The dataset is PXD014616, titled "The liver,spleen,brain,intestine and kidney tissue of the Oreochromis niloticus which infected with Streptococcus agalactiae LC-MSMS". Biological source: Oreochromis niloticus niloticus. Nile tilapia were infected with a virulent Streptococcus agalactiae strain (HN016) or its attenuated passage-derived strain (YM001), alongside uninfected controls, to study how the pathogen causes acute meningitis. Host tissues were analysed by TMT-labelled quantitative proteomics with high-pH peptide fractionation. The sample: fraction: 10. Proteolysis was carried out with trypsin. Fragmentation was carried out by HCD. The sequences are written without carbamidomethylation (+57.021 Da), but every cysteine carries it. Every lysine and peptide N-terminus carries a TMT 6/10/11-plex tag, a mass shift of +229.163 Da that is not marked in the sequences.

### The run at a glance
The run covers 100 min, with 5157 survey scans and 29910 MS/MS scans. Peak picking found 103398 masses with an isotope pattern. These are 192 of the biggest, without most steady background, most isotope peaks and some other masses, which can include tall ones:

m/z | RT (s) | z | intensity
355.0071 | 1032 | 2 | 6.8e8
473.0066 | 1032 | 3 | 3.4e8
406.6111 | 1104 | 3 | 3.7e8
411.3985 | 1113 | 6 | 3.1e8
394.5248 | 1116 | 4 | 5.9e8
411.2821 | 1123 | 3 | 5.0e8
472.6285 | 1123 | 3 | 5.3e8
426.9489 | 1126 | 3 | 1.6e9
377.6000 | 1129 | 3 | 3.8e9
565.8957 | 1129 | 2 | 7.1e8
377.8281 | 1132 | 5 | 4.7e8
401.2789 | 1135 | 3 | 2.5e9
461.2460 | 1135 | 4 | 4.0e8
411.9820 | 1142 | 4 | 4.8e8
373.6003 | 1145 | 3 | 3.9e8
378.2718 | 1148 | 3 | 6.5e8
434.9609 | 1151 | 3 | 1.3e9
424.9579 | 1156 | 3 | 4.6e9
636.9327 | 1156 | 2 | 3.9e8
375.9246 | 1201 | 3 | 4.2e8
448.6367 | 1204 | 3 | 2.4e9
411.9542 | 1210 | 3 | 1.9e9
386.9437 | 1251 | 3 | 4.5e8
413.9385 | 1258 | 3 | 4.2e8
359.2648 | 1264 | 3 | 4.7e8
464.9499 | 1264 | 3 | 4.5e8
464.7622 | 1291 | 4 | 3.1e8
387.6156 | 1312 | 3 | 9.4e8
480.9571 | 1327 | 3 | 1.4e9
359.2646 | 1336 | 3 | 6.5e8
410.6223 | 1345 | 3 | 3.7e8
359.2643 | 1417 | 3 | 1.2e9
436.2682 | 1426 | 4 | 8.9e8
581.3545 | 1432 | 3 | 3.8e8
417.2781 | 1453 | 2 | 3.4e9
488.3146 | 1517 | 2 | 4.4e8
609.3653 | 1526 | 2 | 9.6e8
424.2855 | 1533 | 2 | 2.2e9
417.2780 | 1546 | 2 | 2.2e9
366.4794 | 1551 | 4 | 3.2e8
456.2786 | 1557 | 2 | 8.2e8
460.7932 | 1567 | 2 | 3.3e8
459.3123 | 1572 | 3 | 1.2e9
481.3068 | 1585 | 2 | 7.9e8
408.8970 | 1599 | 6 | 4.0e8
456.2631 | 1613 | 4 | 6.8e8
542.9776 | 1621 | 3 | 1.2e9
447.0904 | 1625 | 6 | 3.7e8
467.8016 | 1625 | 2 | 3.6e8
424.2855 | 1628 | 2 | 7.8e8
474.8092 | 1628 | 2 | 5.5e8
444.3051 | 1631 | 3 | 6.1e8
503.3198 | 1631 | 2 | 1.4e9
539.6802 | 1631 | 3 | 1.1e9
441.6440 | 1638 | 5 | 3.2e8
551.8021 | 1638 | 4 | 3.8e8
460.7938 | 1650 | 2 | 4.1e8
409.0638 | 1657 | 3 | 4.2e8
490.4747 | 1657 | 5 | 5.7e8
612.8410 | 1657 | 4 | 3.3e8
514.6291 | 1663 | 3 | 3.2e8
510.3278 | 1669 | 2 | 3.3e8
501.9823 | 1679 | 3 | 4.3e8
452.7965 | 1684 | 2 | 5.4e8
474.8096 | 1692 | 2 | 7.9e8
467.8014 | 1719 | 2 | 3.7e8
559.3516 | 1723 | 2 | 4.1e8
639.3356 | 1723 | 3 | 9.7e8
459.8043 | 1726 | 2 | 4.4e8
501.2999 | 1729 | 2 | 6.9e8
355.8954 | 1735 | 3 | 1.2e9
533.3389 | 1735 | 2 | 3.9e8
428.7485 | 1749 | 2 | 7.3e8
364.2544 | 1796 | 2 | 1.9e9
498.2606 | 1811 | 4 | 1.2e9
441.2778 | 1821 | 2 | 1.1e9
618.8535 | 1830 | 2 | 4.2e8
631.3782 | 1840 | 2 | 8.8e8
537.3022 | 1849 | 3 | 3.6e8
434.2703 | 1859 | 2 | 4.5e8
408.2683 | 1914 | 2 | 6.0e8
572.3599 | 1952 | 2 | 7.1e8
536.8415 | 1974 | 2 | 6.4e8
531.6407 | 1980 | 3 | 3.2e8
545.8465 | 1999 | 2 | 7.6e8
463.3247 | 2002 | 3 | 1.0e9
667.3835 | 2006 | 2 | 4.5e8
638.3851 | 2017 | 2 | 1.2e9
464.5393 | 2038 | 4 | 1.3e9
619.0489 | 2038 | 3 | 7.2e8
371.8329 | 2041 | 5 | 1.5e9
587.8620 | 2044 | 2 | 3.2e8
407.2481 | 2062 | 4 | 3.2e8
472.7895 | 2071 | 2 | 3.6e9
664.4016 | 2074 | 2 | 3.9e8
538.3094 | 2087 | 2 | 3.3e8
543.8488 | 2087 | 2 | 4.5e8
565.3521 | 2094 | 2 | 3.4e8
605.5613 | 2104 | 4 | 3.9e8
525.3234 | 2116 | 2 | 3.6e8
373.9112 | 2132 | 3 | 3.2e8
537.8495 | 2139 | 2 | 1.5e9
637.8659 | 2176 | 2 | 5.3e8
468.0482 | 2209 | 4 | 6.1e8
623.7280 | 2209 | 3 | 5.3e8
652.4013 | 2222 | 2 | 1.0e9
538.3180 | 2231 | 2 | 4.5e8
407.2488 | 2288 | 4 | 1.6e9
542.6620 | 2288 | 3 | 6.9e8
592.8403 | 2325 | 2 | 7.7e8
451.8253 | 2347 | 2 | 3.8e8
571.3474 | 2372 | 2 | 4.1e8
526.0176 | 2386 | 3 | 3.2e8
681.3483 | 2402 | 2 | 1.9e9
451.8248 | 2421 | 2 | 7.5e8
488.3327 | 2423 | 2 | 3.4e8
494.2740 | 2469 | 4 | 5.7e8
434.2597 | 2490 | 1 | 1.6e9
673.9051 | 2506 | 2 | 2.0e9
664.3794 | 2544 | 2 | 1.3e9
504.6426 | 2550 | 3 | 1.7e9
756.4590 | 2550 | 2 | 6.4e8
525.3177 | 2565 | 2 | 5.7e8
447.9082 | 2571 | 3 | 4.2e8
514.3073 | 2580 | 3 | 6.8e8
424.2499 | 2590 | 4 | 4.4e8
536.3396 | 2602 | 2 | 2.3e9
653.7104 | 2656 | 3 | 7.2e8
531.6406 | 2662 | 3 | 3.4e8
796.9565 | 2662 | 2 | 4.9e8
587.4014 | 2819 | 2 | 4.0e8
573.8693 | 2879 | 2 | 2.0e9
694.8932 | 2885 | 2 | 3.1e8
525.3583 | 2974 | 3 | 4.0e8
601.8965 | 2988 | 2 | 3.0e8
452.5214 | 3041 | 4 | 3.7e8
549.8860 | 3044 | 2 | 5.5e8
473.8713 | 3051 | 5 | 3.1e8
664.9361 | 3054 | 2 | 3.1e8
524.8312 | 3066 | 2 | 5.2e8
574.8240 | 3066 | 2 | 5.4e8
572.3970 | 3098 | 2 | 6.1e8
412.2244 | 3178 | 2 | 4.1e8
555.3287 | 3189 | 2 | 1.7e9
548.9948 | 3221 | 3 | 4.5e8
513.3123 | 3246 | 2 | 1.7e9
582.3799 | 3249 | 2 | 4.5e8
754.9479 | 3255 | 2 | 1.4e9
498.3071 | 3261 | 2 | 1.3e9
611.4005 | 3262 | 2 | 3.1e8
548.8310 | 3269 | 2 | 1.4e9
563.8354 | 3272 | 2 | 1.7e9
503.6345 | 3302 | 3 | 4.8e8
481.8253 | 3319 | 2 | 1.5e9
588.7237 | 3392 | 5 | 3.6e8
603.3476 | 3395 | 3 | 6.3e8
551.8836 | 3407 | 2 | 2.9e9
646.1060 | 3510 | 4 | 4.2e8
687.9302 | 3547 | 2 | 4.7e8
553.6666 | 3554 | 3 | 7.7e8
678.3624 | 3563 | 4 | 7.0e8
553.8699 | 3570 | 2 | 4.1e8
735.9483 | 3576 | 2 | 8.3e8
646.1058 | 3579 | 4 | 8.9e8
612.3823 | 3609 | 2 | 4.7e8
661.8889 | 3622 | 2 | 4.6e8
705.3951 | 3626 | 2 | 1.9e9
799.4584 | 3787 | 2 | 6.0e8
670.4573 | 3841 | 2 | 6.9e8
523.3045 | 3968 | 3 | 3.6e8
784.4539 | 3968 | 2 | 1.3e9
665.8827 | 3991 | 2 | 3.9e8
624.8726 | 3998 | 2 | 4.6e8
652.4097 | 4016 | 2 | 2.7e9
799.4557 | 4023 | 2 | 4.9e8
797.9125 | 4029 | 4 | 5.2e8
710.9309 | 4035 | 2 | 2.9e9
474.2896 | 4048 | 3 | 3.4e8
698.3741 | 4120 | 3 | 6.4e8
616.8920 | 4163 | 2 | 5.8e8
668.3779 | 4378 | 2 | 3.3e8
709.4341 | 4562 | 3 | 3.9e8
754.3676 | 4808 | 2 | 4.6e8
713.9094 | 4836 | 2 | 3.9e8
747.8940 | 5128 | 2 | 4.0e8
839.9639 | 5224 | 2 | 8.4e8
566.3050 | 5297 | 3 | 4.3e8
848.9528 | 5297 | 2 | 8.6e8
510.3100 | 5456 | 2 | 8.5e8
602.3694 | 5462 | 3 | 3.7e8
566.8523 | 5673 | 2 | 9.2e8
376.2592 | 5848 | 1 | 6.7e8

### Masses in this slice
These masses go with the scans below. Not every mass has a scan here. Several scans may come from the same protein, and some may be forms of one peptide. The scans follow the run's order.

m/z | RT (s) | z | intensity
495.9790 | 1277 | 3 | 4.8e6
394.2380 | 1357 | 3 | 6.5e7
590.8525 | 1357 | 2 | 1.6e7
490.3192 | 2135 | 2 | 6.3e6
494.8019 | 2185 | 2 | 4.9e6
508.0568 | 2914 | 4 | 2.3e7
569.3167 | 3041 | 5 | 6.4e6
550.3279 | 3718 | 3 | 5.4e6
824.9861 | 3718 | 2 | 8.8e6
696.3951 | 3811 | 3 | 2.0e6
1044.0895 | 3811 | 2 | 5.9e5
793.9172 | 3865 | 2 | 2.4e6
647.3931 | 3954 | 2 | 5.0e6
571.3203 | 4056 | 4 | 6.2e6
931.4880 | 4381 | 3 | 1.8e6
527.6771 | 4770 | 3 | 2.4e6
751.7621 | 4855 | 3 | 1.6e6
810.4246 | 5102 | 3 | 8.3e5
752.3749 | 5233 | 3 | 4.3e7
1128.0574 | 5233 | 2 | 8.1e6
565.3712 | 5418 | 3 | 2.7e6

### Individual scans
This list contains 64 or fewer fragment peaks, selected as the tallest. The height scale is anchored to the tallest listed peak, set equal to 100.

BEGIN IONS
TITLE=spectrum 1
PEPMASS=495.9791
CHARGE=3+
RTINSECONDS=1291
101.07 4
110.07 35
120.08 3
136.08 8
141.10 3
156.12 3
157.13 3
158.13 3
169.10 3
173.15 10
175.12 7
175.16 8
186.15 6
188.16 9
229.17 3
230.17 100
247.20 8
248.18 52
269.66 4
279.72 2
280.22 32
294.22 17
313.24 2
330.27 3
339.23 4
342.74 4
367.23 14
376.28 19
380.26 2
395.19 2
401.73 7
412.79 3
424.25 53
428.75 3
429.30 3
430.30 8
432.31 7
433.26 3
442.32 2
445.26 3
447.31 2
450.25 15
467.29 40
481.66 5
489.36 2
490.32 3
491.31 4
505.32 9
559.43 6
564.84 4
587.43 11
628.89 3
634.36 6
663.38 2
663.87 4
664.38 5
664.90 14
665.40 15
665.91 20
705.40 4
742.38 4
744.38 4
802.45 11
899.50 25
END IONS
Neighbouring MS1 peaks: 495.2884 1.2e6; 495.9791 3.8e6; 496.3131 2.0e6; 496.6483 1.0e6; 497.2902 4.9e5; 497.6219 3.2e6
Top candidate: KPPAEEK
Posterior probability: 0.99
Interpreted peaks: y1+ at 376.28, y2+ at 505.32, y3+ at 634.36, y4+ at 705.40, y5+ at 802.45, y5++ at 401.73, y6+ at 899.50, y6++ at 450.25, b1+ at 587.43, b1++ at 294.22, b2++ at 342.74, b5++ at 491.31, a1+ at 559.43, internal PPAE at 395.19, whole tag at 230.17

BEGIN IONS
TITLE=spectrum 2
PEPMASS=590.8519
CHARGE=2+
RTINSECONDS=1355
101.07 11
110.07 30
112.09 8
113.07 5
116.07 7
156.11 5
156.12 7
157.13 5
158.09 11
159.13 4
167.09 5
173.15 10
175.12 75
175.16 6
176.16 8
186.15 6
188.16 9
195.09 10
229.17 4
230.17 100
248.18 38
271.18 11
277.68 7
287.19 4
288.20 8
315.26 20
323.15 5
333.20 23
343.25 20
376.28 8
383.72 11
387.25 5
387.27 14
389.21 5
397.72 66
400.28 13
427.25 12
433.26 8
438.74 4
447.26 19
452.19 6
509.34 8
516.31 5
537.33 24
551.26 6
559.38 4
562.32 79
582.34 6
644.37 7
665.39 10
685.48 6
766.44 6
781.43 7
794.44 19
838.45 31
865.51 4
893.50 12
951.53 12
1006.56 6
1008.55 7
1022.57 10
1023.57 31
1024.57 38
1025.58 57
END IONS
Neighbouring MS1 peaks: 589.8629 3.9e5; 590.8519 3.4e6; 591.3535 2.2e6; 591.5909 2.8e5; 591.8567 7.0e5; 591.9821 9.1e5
Top candidate: IGHQEVIR
Posterior probability: 0.99
Interpreted peaks: y1+ at 175.12, y2+ at 288.20, y3+ at 387.27, y4+ at 516.31, y5+ at 644.37, y6+ at 781.43, y7+ at 838.45, b1+ at 343.25, b2+ at 400.28, b3+ at 537.33, b4+ at 665.39, b4++ at 333.20, b5+ at 794.44, b5++ at 397.72, b6+ at 893.50, b6++ at 447.26, y1-NH3+ at 158.09, y2-NH3+ at 271.18, b5-NH3++ at 389.21, b6-NH3++ at 438.74, a1+ at 315.26, a3+ at 509.34, a5+ at 766.44, a6+ at 865.51, precursor-NH3++ at 582.34, internal GH-CO at 167.09, internal GH at 195.09, internal GHQ at 323.15, internal GHQE at 452.19, imm Q at 101.07, imm H at 110.07, imm R-NH3 at 112.09, whole tag at 230.17

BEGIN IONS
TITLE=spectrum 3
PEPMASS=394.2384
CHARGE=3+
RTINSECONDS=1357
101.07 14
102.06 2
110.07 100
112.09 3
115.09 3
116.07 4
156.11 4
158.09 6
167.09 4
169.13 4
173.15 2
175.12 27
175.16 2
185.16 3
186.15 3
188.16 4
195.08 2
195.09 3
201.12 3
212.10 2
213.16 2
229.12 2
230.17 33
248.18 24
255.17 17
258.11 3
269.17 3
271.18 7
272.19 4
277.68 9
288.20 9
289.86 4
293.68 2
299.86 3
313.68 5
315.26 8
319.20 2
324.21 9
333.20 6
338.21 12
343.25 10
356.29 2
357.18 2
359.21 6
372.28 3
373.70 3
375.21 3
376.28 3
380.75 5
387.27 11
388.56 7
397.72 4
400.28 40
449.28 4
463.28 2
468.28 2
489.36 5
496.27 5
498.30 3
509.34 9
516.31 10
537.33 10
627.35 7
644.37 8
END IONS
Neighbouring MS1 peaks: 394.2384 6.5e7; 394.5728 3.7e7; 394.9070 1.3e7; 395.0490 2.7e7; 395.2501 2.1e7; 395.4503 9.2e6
Same neutral mass as scan 2, at another charge and at about the same time. Recurring here: scan 2's b3+, b4++, b5++, y1+, y2+, y3+, y4+ and y5+.
Top candidate: IGHQEVIR
Posterior probability: 0.99
Interpreted peaks: y1+ at 175.12, y2+ at 288.20, y3+ at 387.27, y4+ at 516.31, y5+ at 644.37, b1+ at 343.25, b2+ at 400.28, b3+ at 537.33, b3++ at 269.17, b4++ at 333.20, b5++ at 397.72, y1-NH3+ at 158.09, y2-NH3+ at 271.18, y4-H2O+ at 498.30, y5-NH3+ at 627.35, y5-H2O++ at 313.68, a1+ at 315.26, a2+ at 372.28, a3+ at 509.34, precursor-NH3+++ at 388.56, internal GH-CO at 167.09, internal VI-CO at 185.16, internal GH at 195.09, internal EV-CO at 201.12, internal VI at 213.16, internal EV at 229.12, internal QE at 258.11, internal QEV at 357.18, imm Q at 101.07, imm E at 102.06, imm H at 110.07, imm R-NH3 at 112.09, whole tag at 230.17

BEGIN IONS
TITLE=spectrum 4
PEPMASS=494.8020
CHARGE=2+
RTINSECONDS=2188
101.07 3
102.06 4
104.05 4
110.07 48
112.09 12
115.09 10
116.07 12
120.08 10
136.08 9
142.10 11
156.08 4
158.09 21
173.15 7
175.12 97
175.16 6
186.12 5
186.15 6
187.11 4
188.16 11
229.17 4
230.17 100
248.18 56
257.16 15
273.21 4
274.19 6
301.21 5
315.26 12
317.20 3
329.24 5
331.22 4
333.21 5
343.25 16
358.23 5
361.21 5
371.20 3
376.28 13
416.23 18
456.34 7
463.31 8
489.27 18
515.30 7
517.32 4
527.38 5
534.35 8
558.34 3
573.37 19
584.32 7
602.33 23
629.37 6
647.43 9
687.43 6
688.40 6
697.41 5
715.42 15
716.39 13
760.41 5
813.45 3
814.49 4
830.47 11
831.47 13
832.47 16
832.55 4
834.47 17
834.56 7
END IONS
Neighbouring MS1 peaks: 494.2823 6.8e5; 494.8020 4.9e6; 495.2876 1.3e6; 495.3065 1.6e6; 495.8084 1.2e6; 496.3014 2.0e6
Top candidate: ADVSLVR
Posterior probability: 0.99
Interpreted peaks: y1+ at 175.12, y2+ at 274.19, y5+ at 573.37, y6+ at 688.40, b1+ at 301.21, b2+ at 416.23, b3+ at 515.30, b4+ at 602.33, b5+ at 715.42, b6+ at 814.49, y1-NH3+ at 158.09, y2-NH3+ at 257.16, b4-H2O+ at 584.32, b5-H2O+ at 697.41, a1+ at 273.21, a5+ at 687.43, imm R-NH3 at 112.09, whole tag at 230.17

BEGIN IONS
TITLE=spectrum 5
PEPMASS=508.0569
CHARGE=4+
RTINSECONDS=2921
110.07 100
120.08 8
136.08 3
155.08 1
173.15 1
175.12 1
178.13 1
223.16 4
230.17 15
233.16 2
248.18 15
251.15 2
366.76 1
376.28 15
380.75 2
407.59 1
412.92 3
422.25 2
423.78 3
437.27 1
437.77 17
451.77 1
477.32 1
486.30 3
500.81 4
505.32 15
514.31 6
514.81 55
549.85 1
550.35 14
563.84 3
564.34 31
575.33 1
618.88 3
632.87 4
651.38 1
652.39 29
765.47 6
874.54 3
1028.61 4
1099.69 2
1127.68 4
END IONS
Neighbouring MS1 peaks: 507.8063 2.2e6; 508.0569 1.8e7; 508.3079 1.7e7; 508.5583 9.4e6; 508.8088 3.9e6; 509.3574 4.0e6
Top candidate: none found

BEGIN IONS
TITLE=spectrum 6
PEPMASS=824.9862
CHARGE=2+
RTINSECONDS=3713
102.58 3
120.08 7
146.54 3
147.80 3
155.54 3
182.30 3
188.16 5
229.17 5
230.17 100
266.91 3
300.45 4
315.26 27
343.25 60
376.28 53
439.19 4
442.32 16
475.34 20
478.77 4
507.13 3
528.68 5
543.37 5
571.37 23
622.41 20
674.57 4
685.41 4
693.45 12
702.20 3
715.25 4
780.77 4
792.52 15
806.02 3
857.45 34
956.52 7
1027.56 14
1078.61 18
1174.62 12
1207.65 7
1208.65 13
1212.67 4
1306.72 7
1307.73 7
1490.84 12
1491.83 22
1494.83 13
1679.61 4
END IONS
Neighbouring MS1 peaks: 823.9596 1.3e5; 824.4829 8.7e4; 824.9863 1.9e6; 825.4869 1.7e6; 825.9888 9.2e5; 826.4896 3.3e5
Top candidate: LVEGGGDVAFVK
Posterior probability: 0.99
Interpreted peaks: y1+ at 376.28, y2+ at 475.34, y3+ at 622.41, y4+ at 693.45, y5+ at 792.52, y9+ at 1078.61, y10+ at 1207.65, y11+ at 1306.72, b1+ at 343.25, b2+ at 442.32, b3+ at 571.37, b5+ at 685.41, b7+ at 857.45, b8+ at 956.52, b9+ at 1027.56, b10+ at 1174.62, a1+ at 315.26, a3+ at 543.37, imm F at 120.08, whole tag at 230.17, y11+ 13C at 1307.73

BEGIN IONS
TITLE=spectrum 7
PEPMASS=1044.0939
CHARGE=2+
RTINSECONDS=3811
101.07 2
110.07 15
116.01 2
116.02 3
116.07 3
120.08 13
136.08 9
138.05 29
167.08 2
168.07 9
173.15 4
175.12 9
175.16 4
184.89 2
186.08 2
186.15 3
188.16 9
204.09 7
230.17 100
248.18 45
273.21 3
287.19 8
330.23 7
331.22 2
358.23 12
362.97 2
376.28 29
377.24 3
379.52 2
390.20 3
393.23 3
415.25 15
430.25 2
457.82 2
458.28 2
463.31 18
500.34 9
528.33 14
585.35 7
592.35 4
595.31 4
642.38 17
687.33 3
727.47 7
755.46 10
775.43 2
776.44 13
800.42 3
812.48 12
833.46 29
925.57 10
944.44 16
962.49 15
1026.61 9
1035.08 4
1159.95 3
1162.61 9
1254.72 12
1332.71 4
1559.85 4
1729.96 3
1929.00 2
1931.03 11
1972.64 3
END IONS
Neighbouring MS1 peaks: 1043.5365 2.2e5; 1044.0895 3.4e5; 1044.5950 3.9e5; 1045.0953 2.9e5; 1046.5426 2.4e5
Top candidate: GAGIGGLGITVEGPSESK
Posterior probability: 0.99
Interpreted peaks: y1+ at 376.28, y2+ at 463.31, y3+ at 592.35, y5+ at 776.44, y6+ at 833.46, y7+ at 962.49, y9+ at 1162.61, y11+ at 1332.71, y14+ at 1559.85, y16+ at 1729.96, b1+ at 287.19, b2+ at 358.23, b3+ at 415.25, b4+ at 528.33, b5+ at 585.35, b6+ at 642.38, b7+ at 755.46, b8+ at 812.48, b9+ at 925.57, b10+ at 1026.61, b12+ at 1254.72, a2+ at 330.23, a4+ at 500.34, a7+ at 727.47, precursor-H2O++ at 1035.08, whole tag at 230.17

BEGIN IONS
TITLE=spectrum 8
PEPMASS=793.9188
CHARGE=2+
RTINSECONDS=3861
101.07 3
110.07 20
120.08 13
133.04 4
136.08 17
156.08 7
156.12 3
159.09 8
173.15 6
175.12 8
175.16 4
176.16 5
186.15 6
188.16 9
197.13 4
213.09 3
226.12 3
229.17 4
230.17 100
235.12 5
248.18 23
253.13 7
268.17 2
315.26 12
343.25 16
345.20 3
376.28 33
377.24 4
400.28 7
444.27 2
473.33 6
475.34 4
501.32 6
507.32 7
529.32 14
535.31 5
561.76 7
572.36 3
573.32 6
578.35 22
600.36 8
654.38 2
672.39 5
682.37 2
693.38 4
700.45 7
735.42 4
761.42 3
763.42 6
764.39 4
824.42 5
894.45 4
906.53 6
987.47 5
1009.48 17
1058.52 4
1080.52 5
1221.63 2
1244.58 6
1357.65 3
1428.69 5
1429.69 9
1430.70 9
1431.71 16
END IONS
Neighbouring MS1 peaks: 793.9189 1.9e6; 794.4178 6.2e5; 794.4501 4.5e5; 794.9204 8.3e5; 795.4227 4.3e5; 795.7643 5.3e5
Top candidate: LGEAYMDAMK
Posterior probability: 0.99
Interpreted peaks: y1+ at 376.28, y2+ at 507.32, y3+ at 578.35, y4+ at 693.38, y5+ at 824.42, y6+ at 987.47, y7+ at 1058.52, y9+ at 1244.58, b1+ at 343.25, b2+ at 400.28, b3+ at 529.32, b4+ at 600.36, b5+ at 763.42, b6+ at 894.45, b7+ at 1009.48, b8+ at 1080.52, a1+ at 315.26, a3+ at 501.32, a4+ at 572.36, a5+ at 735.42, imm Y at 136.08, whole tag at 230.17

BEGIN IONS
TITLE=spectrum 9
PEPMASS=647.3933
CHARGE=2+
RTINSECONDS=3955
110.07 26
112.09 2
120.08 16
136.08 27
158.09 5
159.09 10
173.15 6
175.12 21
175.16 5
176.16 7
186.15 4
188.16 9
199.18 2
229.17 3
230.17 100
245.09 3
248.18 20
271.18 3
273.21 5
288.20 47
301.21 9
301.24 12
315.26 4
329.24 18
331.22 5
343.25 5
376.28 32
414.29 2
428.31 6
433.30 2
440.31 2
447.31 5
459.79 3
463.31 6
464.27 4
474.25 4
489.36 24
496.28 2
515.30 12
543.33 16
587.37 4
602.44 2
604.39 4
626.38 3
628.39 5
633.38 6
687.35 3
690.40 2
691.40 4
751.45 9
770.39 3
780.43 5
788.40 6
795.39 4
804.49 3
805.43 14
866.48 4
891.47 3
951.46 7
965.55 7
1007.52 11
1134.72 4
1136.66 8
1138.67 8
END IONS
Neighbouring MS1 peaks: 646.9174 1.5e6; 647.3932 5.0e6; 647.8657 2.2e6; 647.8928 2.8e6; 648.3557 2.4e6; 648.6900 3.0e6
Top candidate: VVDFDLK
Posterior probability: 0.99
Interpreted peaks: y1+ at 376.28, y2+ at 489.36, y3+ at 604.39, y4+ at 751.45, y5+ at 866.48, y6+ at 965.55, b1+ at 329.24, b2+ at 428.31, b3+ at 543.33, b4+ at 690.40, b5+ at 805.43, a1+ at 301.24, imm F at 120.08, whole tag at 230.17
Another precursor seems to contribute: SPASDTYIVFGEAK (3+), giving y2+ at 447.31, y4+ at 633.38, b5+ at 687.35, b6+ at 788.40, b7+ at 951.46

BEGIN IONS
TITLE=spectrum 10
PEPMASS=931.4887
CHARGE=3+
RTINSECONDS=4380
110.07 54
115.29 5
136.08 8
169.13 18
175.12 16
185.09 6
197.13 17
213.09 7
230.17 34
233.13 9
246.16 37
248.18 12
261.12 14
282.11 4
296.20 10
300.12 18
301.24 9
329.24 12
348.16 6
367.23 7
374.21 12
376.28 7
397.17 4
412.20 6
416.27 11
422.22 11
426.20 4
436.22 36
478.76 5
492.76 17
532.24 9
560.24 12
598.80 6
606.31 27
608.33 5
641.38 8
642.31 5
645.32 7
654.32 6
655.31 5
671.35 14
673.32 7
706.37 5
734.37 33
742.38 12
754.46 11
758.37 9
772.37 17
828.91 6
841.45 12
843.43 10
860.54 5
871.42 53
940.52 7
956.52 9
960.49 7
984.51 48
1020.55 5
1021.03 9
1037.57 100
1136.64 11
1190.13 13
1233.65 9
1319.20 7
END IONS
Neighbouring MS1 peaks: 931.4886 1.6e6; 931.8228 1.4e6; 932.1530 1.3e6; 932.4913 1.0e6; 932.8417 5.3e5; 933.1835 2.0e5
Top candidate: FNDQHIPDSPYLVPVVAPVNDAR
Posterior probability: 0.99
Interpreted peaks: y1+ at 175.12, y2+ at 246.16, y6+ at 671.35, y7+ at 742.38, y8+ at 841.45, y9+ at 940.52, y10+ at 1037.57, y11+ at 1136.64, b3+ at 606.31, b4+ at 734.37, b5+ at 871.42, b5++ at 436.22, b6+ at 984.51, b6++ at 492.76, b8++ at 598.80, b9++ at 642.31, b11++ at 772.37, b12++ at 828.91, y6-NH3+ at 654.32, y10-NH3+ at 1020.55, a4+ at 706.37, a5+ at 843.43, a6+ at 956.52, internal VP-CO at 169.13, internal SP at 185.09, internal VP at 197.13, internal PD at 213.09, internal PY-CO at 233.13, internal PY at 261.12, internal PDS-H2O at 282.11, internal VPV at 296.20, internal PDS at 300.12, internal SPY at 348.16, internal PVVA at 367.23, internal PYL at 374.21, internal PDSP at 397.17, internal PVND at 426.20, internal PDSPY at 560.24, internal PDSPYL at 673.32, imm H at 110.07, imm Y at 136.08, whole tag at 230.17

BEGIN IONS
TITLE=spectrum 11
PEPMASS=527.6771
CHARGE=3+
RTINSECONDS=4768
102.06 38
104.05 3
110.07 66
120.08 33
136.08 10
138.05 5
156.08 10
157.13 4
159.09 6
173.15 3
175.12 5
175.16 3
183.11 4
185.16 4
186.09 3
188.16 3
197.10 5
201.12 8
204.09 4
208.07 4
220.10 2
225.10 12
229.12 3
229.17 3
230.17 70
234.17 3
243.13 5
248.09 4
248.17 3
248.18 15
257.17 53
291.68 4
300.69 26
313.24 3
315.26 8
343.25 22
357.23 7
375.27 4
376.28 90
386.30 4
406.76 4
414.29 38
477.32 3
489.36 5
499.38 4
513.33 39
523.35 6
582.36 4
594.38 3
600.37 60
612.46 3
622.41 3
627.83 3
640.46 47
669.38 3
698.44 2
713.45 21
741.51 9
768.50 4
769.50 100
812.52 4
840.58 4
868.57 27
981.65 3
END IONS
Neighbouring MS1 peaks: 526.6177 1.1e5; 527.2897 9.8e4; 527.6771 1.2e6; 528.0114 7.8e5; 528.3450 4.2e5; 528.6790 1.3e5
Top candidate: IALLEVLSHK
Posterior probability: 0.99
Interpreted peaks: y1+ at 376.28, y2+ at 513.33, y2++ at 257.17, y3+ at 600.37, y3++ at 300.69, y4+ at 713.45, y4++ at 357.23, y5+ at 812.52, y5++ at 406.76, b1+ at 343.25, b2+ at 414.29, b4+ at 640.46, b5+ at 769.50, b6+ at 868.57, b7+ at 981.65, y3-H2O+ at 582.36, y3-H2O++ at 291.68, a1+ at 315.26, a2+ at 386.30, a3+ at 499.38, a4+ at 612.46, a5+ at 741.51, a6+ at 840.58, internal LS-H2O at 183.11, internal SH-CO at 197.10, internal LS at 201.12, internal SH at 225.10, internal EV at 229.12, internal LE at 243.13, imm E at 102.06, imm H at 110.07, whole tag at 230.17

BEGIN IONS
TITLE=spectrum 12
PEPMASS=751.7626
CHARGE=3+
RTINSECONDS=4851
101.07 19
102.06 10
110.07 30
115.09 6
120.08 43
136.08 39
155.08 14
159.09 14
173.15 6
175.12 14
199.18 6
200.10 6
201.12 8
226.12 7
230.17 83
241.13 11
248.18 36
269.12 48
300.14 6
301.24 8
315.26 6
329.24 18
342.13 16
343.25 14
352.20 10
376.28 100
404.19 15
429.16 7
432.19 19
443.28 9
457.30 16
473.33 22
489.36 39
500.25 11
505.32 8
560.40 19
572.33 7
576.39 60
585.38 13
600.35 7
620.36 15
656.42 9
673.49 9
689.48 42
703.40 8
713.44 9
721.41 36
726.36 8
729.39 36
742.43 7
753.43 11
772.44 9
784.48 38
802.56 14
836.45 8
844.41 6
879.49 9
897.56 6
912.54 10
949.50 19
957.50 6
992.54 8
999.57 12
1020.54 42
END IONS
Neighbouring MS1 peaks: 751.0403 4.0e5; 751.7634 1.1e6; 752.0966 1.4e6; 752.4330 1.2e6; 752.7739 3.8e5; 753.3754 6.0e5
Top candidate: VQYTPMAPGNYLISIK
Posterior probability: 0.99
Interpreted peaks: y1+ at 376.28, y2+ at 489.36, y3+ at 576.39, y4+ at 689.48, y5+ at 802.56, b1+ at 329.24, b2+ at 457.30, b3+ at 620.36, b4+ at 721.41, b6+ at 949.50, b7+ at 1020.54, b4-H2O+ at 703.40, a1+ at 301.24, a7+ at 992.54, internal APG at 226.12, internal PGN at 269.12, internal PMA at 300.14, internal PGNY at 432.19, imm Q at 101.07, imm Y at 136.08, whole tag at 230.17

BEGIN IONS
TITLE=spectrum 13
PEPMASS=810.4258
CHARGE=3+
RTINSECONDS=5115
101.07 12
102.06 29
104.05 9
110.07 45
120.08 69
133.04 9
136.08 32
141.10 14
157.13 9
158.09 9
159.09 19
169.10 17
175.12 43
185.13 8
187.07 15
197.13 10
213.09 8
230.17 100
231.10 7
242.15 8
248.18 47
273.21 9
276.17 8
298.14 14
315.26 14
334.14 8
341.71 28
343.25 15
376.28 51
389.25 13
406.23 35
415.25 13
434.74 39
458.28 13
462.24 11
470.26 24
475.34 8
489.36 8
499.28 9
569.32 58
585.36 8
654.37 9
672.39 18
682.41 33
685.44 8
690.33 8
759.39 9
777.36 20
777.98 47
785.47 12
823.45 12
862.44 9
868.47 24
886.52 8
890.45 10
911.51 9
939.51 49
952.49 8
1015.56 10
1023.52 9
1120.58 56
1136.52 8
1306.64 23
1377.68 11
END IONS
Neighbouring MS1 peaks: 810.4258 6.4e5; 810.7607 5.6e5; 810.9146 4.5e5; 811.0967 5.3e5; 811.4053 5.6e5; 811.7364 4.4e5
Top candidate: AGGPGLEGALAGEPAEFTIWTR
Posterior probability: 0.99
Interpreted peaks: y1+ at 175.12, y2+ at 276.17, y3+ at 462.24, y6+ at 823.45, y7+ at 952.49, y8+ at 1023.52, y9+ at 1120.58, y11+ at 1306.64, y12+ at 1377.68, b3+ at 415.25, b5+ at 569.32, b6+ at 682.41, b8+ at 868.47, b9+ at 939.51, y1-NH3+ at 158.09, a1+ at 273.21, a9+ at 911.51, internal GAL at 242.15, internal EPA at 298.14, imm E at 102.06, imm F at 120.08, imm W at 159.09, whole tag at 230.17

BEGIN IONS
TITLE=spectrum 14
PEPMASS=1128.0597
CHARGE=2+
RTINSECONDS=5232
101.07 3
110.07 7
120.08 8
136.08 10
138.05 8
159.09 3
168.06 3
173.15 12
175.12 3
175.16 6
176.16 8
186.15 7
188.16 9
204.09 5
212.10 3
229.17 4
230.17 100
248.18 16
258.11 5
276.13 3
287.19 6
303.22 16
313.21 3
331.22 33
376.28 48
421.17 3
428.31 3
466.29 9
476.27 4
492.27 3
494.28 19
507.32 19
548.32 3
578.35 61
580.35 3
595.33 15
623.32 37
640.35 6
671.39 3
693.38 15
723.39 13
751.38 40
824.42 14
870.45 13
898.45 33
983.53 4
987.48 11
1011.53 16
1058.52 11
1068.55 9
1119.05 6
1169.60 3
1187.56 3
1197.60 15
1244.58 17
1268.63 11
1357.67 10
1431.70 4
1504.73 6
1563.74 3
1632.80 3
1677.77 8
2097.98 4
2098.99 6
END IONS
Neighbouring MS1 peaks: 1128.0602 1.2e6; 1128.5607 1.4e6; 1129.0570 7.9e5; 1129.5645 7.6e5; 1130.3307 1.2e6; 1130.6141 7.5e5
Compared with scan 8, this peptide measures about 668.28 Da heavier. Shared peaks include that scan's y1+, y2+, y3+, y4+, y5+, y6+, y7+ and y9+. Moved by the same mass: scan 8's b1+ to 1011.53 (b6+ here), b2+ to 1068.55 (b7+ here), b3+ to 1197.60 (b8+ here), b4+ to 1268.63 (b9+ here), b5+ to 1431.70 (b10+ here).
Top candidate: TYEQFLGEAYMDAMK
Posterior probability: 0.99
Interpreted peaks: y1+ at 376.28, y2+ at 507.32, y3+ at 578.35, y4+ at 693.38, y5+ at 824.42, y6+ at 987.48, y7+ at 1058.52, y8+ at 1187.56, y9+ at 1244.58, y10+ at 1357.67, y11+ at 1504.73, y12+ at 1632.80, b1+ at 331.22, b2+ at 494.28, b3+ at 623.32, b4+ at 751.38, b5+ at 898.45, b6+ at 1011.53, b7+ at 1068.55, b8+ at 1197.60, b9+ at 1268.63, b10+ at 1431.70, b12+ at 1677.77, b2-H2O+ at 476.27, a1+ at 303.22, a2+ at 466.29, a3+ at 595.33, a4+ at 723.39, a5+ at 870.45, a6+ at 983.53, a8+ at 1169.60, precursor-H2O++ at 1119.05, internal EQ at 258.11, internal QF at 276.13, internal YEQ at 421.17, imm Q at 101.07, imm F at 120.08, imm Y at 136.08, whole tag at 230.17

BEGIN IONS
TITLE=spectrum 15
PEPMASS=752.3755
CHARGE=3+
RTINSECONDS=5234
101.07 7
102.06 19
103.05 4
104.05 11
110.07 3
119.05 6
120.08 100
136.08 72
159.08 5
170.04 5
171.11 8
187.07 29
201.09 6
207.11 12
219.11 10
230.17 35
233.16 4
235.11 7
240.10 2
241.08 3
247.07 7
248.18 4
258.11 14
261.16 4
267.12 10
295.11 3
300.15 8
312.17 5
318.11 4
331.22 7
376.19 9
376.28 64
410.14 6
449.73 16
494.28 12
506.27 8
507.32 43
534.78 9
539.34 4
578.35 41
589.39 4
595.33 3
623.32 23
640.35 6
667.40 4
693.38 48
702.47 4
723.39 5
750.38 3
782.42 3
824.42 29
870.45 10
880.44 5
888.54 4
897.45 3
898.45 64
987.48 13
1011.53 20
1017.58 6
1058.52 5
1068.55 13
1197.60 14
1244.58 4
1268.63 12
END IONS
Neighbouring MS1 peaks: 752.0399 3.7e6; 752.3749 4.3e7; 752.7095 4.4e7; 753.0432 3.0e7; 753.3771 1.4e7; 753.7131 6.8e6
Same neutral mass as scan 14, at another charge and at about the same time. The peaks in common include scan 14's y1+, y2+, y3+, y4+, y5+, y6+, y7+ and y9+.
Top candidate: TYEQFLGEAYMDAMK
Posterior probability: 0.99
Interpreted peaks: y1+ at 376.28, y2+ at 507.32, y3+ at 578.35, y4+ at 693.38, y5+ at 824.42, y6+ at 987.48, y7+ at 1058.52, y9+ at 1244.58, b1+ at 331.22, b2+ at 494.28, b3+ at 623.32, b5+ at 898.45, b6+ at 1011.53, b7+ at 1068.55, b8+ at 1197.60, b9+ at 1268.63, b5-H2O+ at 880.44, a3+ at 595.33, a5+ at 870.45, internal GE-CO at 159.08, internal LG at 171.11, internal GE at 187.07, internal EA at 201.09, internal AY-CO at 207.11, internal FL-CO at 233.16, internal AY at 235.11, internal EQ-H2O at 240.10, internal MD at 247.07, internal EQ at 258.11, internal FL at 261.16, internal YM-CO at 267.12, internal YM at 295.11, internal LGE at 300.15, internal MDA at 318.11, internal YMD at 410.14, imm Q at 101.07, imm E at 102.06, imm M at 104.05, imm F at 120.08, imm Y at 136.08, whole tag at 230.17

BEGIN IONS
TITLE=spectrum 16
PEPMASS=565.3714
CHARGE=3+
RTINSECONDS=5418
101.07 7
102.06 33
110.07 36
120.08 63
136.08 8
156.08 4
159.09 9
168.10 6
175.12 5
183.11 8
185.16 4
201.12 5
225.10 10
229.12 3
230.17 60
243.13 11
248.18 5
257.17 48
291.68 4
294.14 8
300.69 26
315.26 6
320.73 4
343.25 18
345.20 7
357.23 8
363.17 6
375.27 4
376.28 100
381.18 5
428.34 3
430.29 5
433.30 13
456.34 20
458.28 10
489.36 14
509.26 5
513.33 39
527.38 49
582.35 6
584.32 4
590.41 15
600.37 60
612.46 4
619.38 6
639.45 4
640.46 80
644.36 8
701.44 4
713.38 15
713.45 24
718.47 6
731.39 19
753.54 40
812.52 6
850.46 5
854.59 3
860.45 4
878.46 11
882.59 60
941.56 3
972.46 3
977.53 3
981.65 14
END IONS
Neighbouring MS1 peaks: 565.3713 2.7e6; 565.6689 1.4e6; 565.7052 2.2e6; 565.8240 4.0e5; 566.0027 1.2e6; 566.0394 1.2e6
Against scan 11, this peptide measures about 113.08 Da heavier. Recurring here: that scan's y1+, y2+, y2++, y3+, y3++, y4+, y4++ and y5+. Shifted by that mass: scan 11's b2+ to 527.38 (b3+ here), b4+ to 753.54 (b5+ here), b5+ to 882.59 (b6+ here), b6+ to 981.65 (b7+ here).
Top candidate: LIALLEVLSHK
Posterior probability: 0.99
Interpreted peaks: y1+ at 376.28, y2+ at 513.33, y2++ at 257.17, y3+ at 600.37, y3++ at 300.69, y4+ at 713.45, y4++ at 357.23, y5+ at 812.52, y6+ at 941.56, b1+ at 343.25, b2+ at 456.34, b3+ at 527.38, b4+ at 640.46, b5+ at 753.54, b6+ at 882.59, b7+ at 981.65, y3-H2O+ at 582.35, y3-H2O++ at 291.68, a1+ at 315.26, a2+ at 428.34, a4+ at 612.46, a6+ at 854.59, internal LS-H2O at 183.11, internal LS at 201.12, internal SH at 225.10, internal EV at 229.12, internal LE at 243.13, imm E at 102.06, imm H at 110.07, whole tag at 230.17

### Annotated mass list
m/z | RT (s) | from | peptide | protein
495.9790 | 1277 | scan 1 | KPPAEEK | MOB2
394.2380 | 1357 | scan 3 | IGHQEVIR | fkbp1aa
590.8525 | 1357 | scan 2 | IGHQEVIR | fkbp1aa
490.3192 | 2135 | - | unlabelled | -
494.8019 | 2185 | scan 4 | ADVSLVR | FLNB
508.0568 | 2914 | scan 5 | unlabelled | -
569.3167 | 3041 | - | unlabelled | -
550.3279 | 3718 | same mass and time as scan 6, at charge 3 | LVEGGGDVAFVK | Serotransferrin (I3JU26)
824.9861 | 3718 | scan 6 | LVEGGGDVAFVK | Serotransferrin (I3JU26)
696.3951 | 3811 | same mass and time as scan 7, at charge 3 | GAGIGGLGITVEGPSESK | FLNB
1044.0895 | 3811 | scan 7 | GAGIGGLGITVEGPSESK | FLNB
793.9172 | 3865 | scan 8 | LGEAYMDAMK | Serotransferrin (I3JU26)
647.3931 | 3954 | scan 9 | VVDFDLK | MOB2
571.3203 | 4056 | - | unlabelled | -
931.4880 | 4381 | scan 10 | FNDQHIPDSPYLVPVVAPVNDAR | FLNB
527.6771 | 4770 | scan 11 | IALLEVLSHK | FLNB
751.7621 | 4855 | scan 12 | VQYTPMAPGNYLISIK | FLNB
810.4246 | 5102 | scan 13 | AGGPGLEGALAGEPAEFTIWTR | FLNB
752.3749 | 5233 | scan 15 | TYEQFLGEAYMDAMK | Serotransferrin (I3JU26)
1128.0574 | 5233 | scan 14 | TYEQFLGEAYMDAMK | Serotransferrin (I3JU26)
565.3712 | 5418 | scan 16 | LIALLEVLSHK | FLNB

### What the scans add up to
- Scans 1 and 9: 2 peptides of MOB kinase activator 2a (MOB2, A0A669F300). These scans cover residues 49-55 and 68-74 of its 269 residues.
- Scans 4, 7, 10, 11, 12, 13 and 16: 7 peptides of Filamin B (FLNB, A0A669C9V6). These scans cover residues 65-75, 989-995, 1334-1351, 2214-2235, 2282-2304 and 2456-2471 of its 2619 residues.
- Scans 6, 8, 14 and 15: 3 peptides of Serotransferrin (LOC106097915, I3JU26). These scans cover residues 862-873 and 983-997 of its 1021 residues.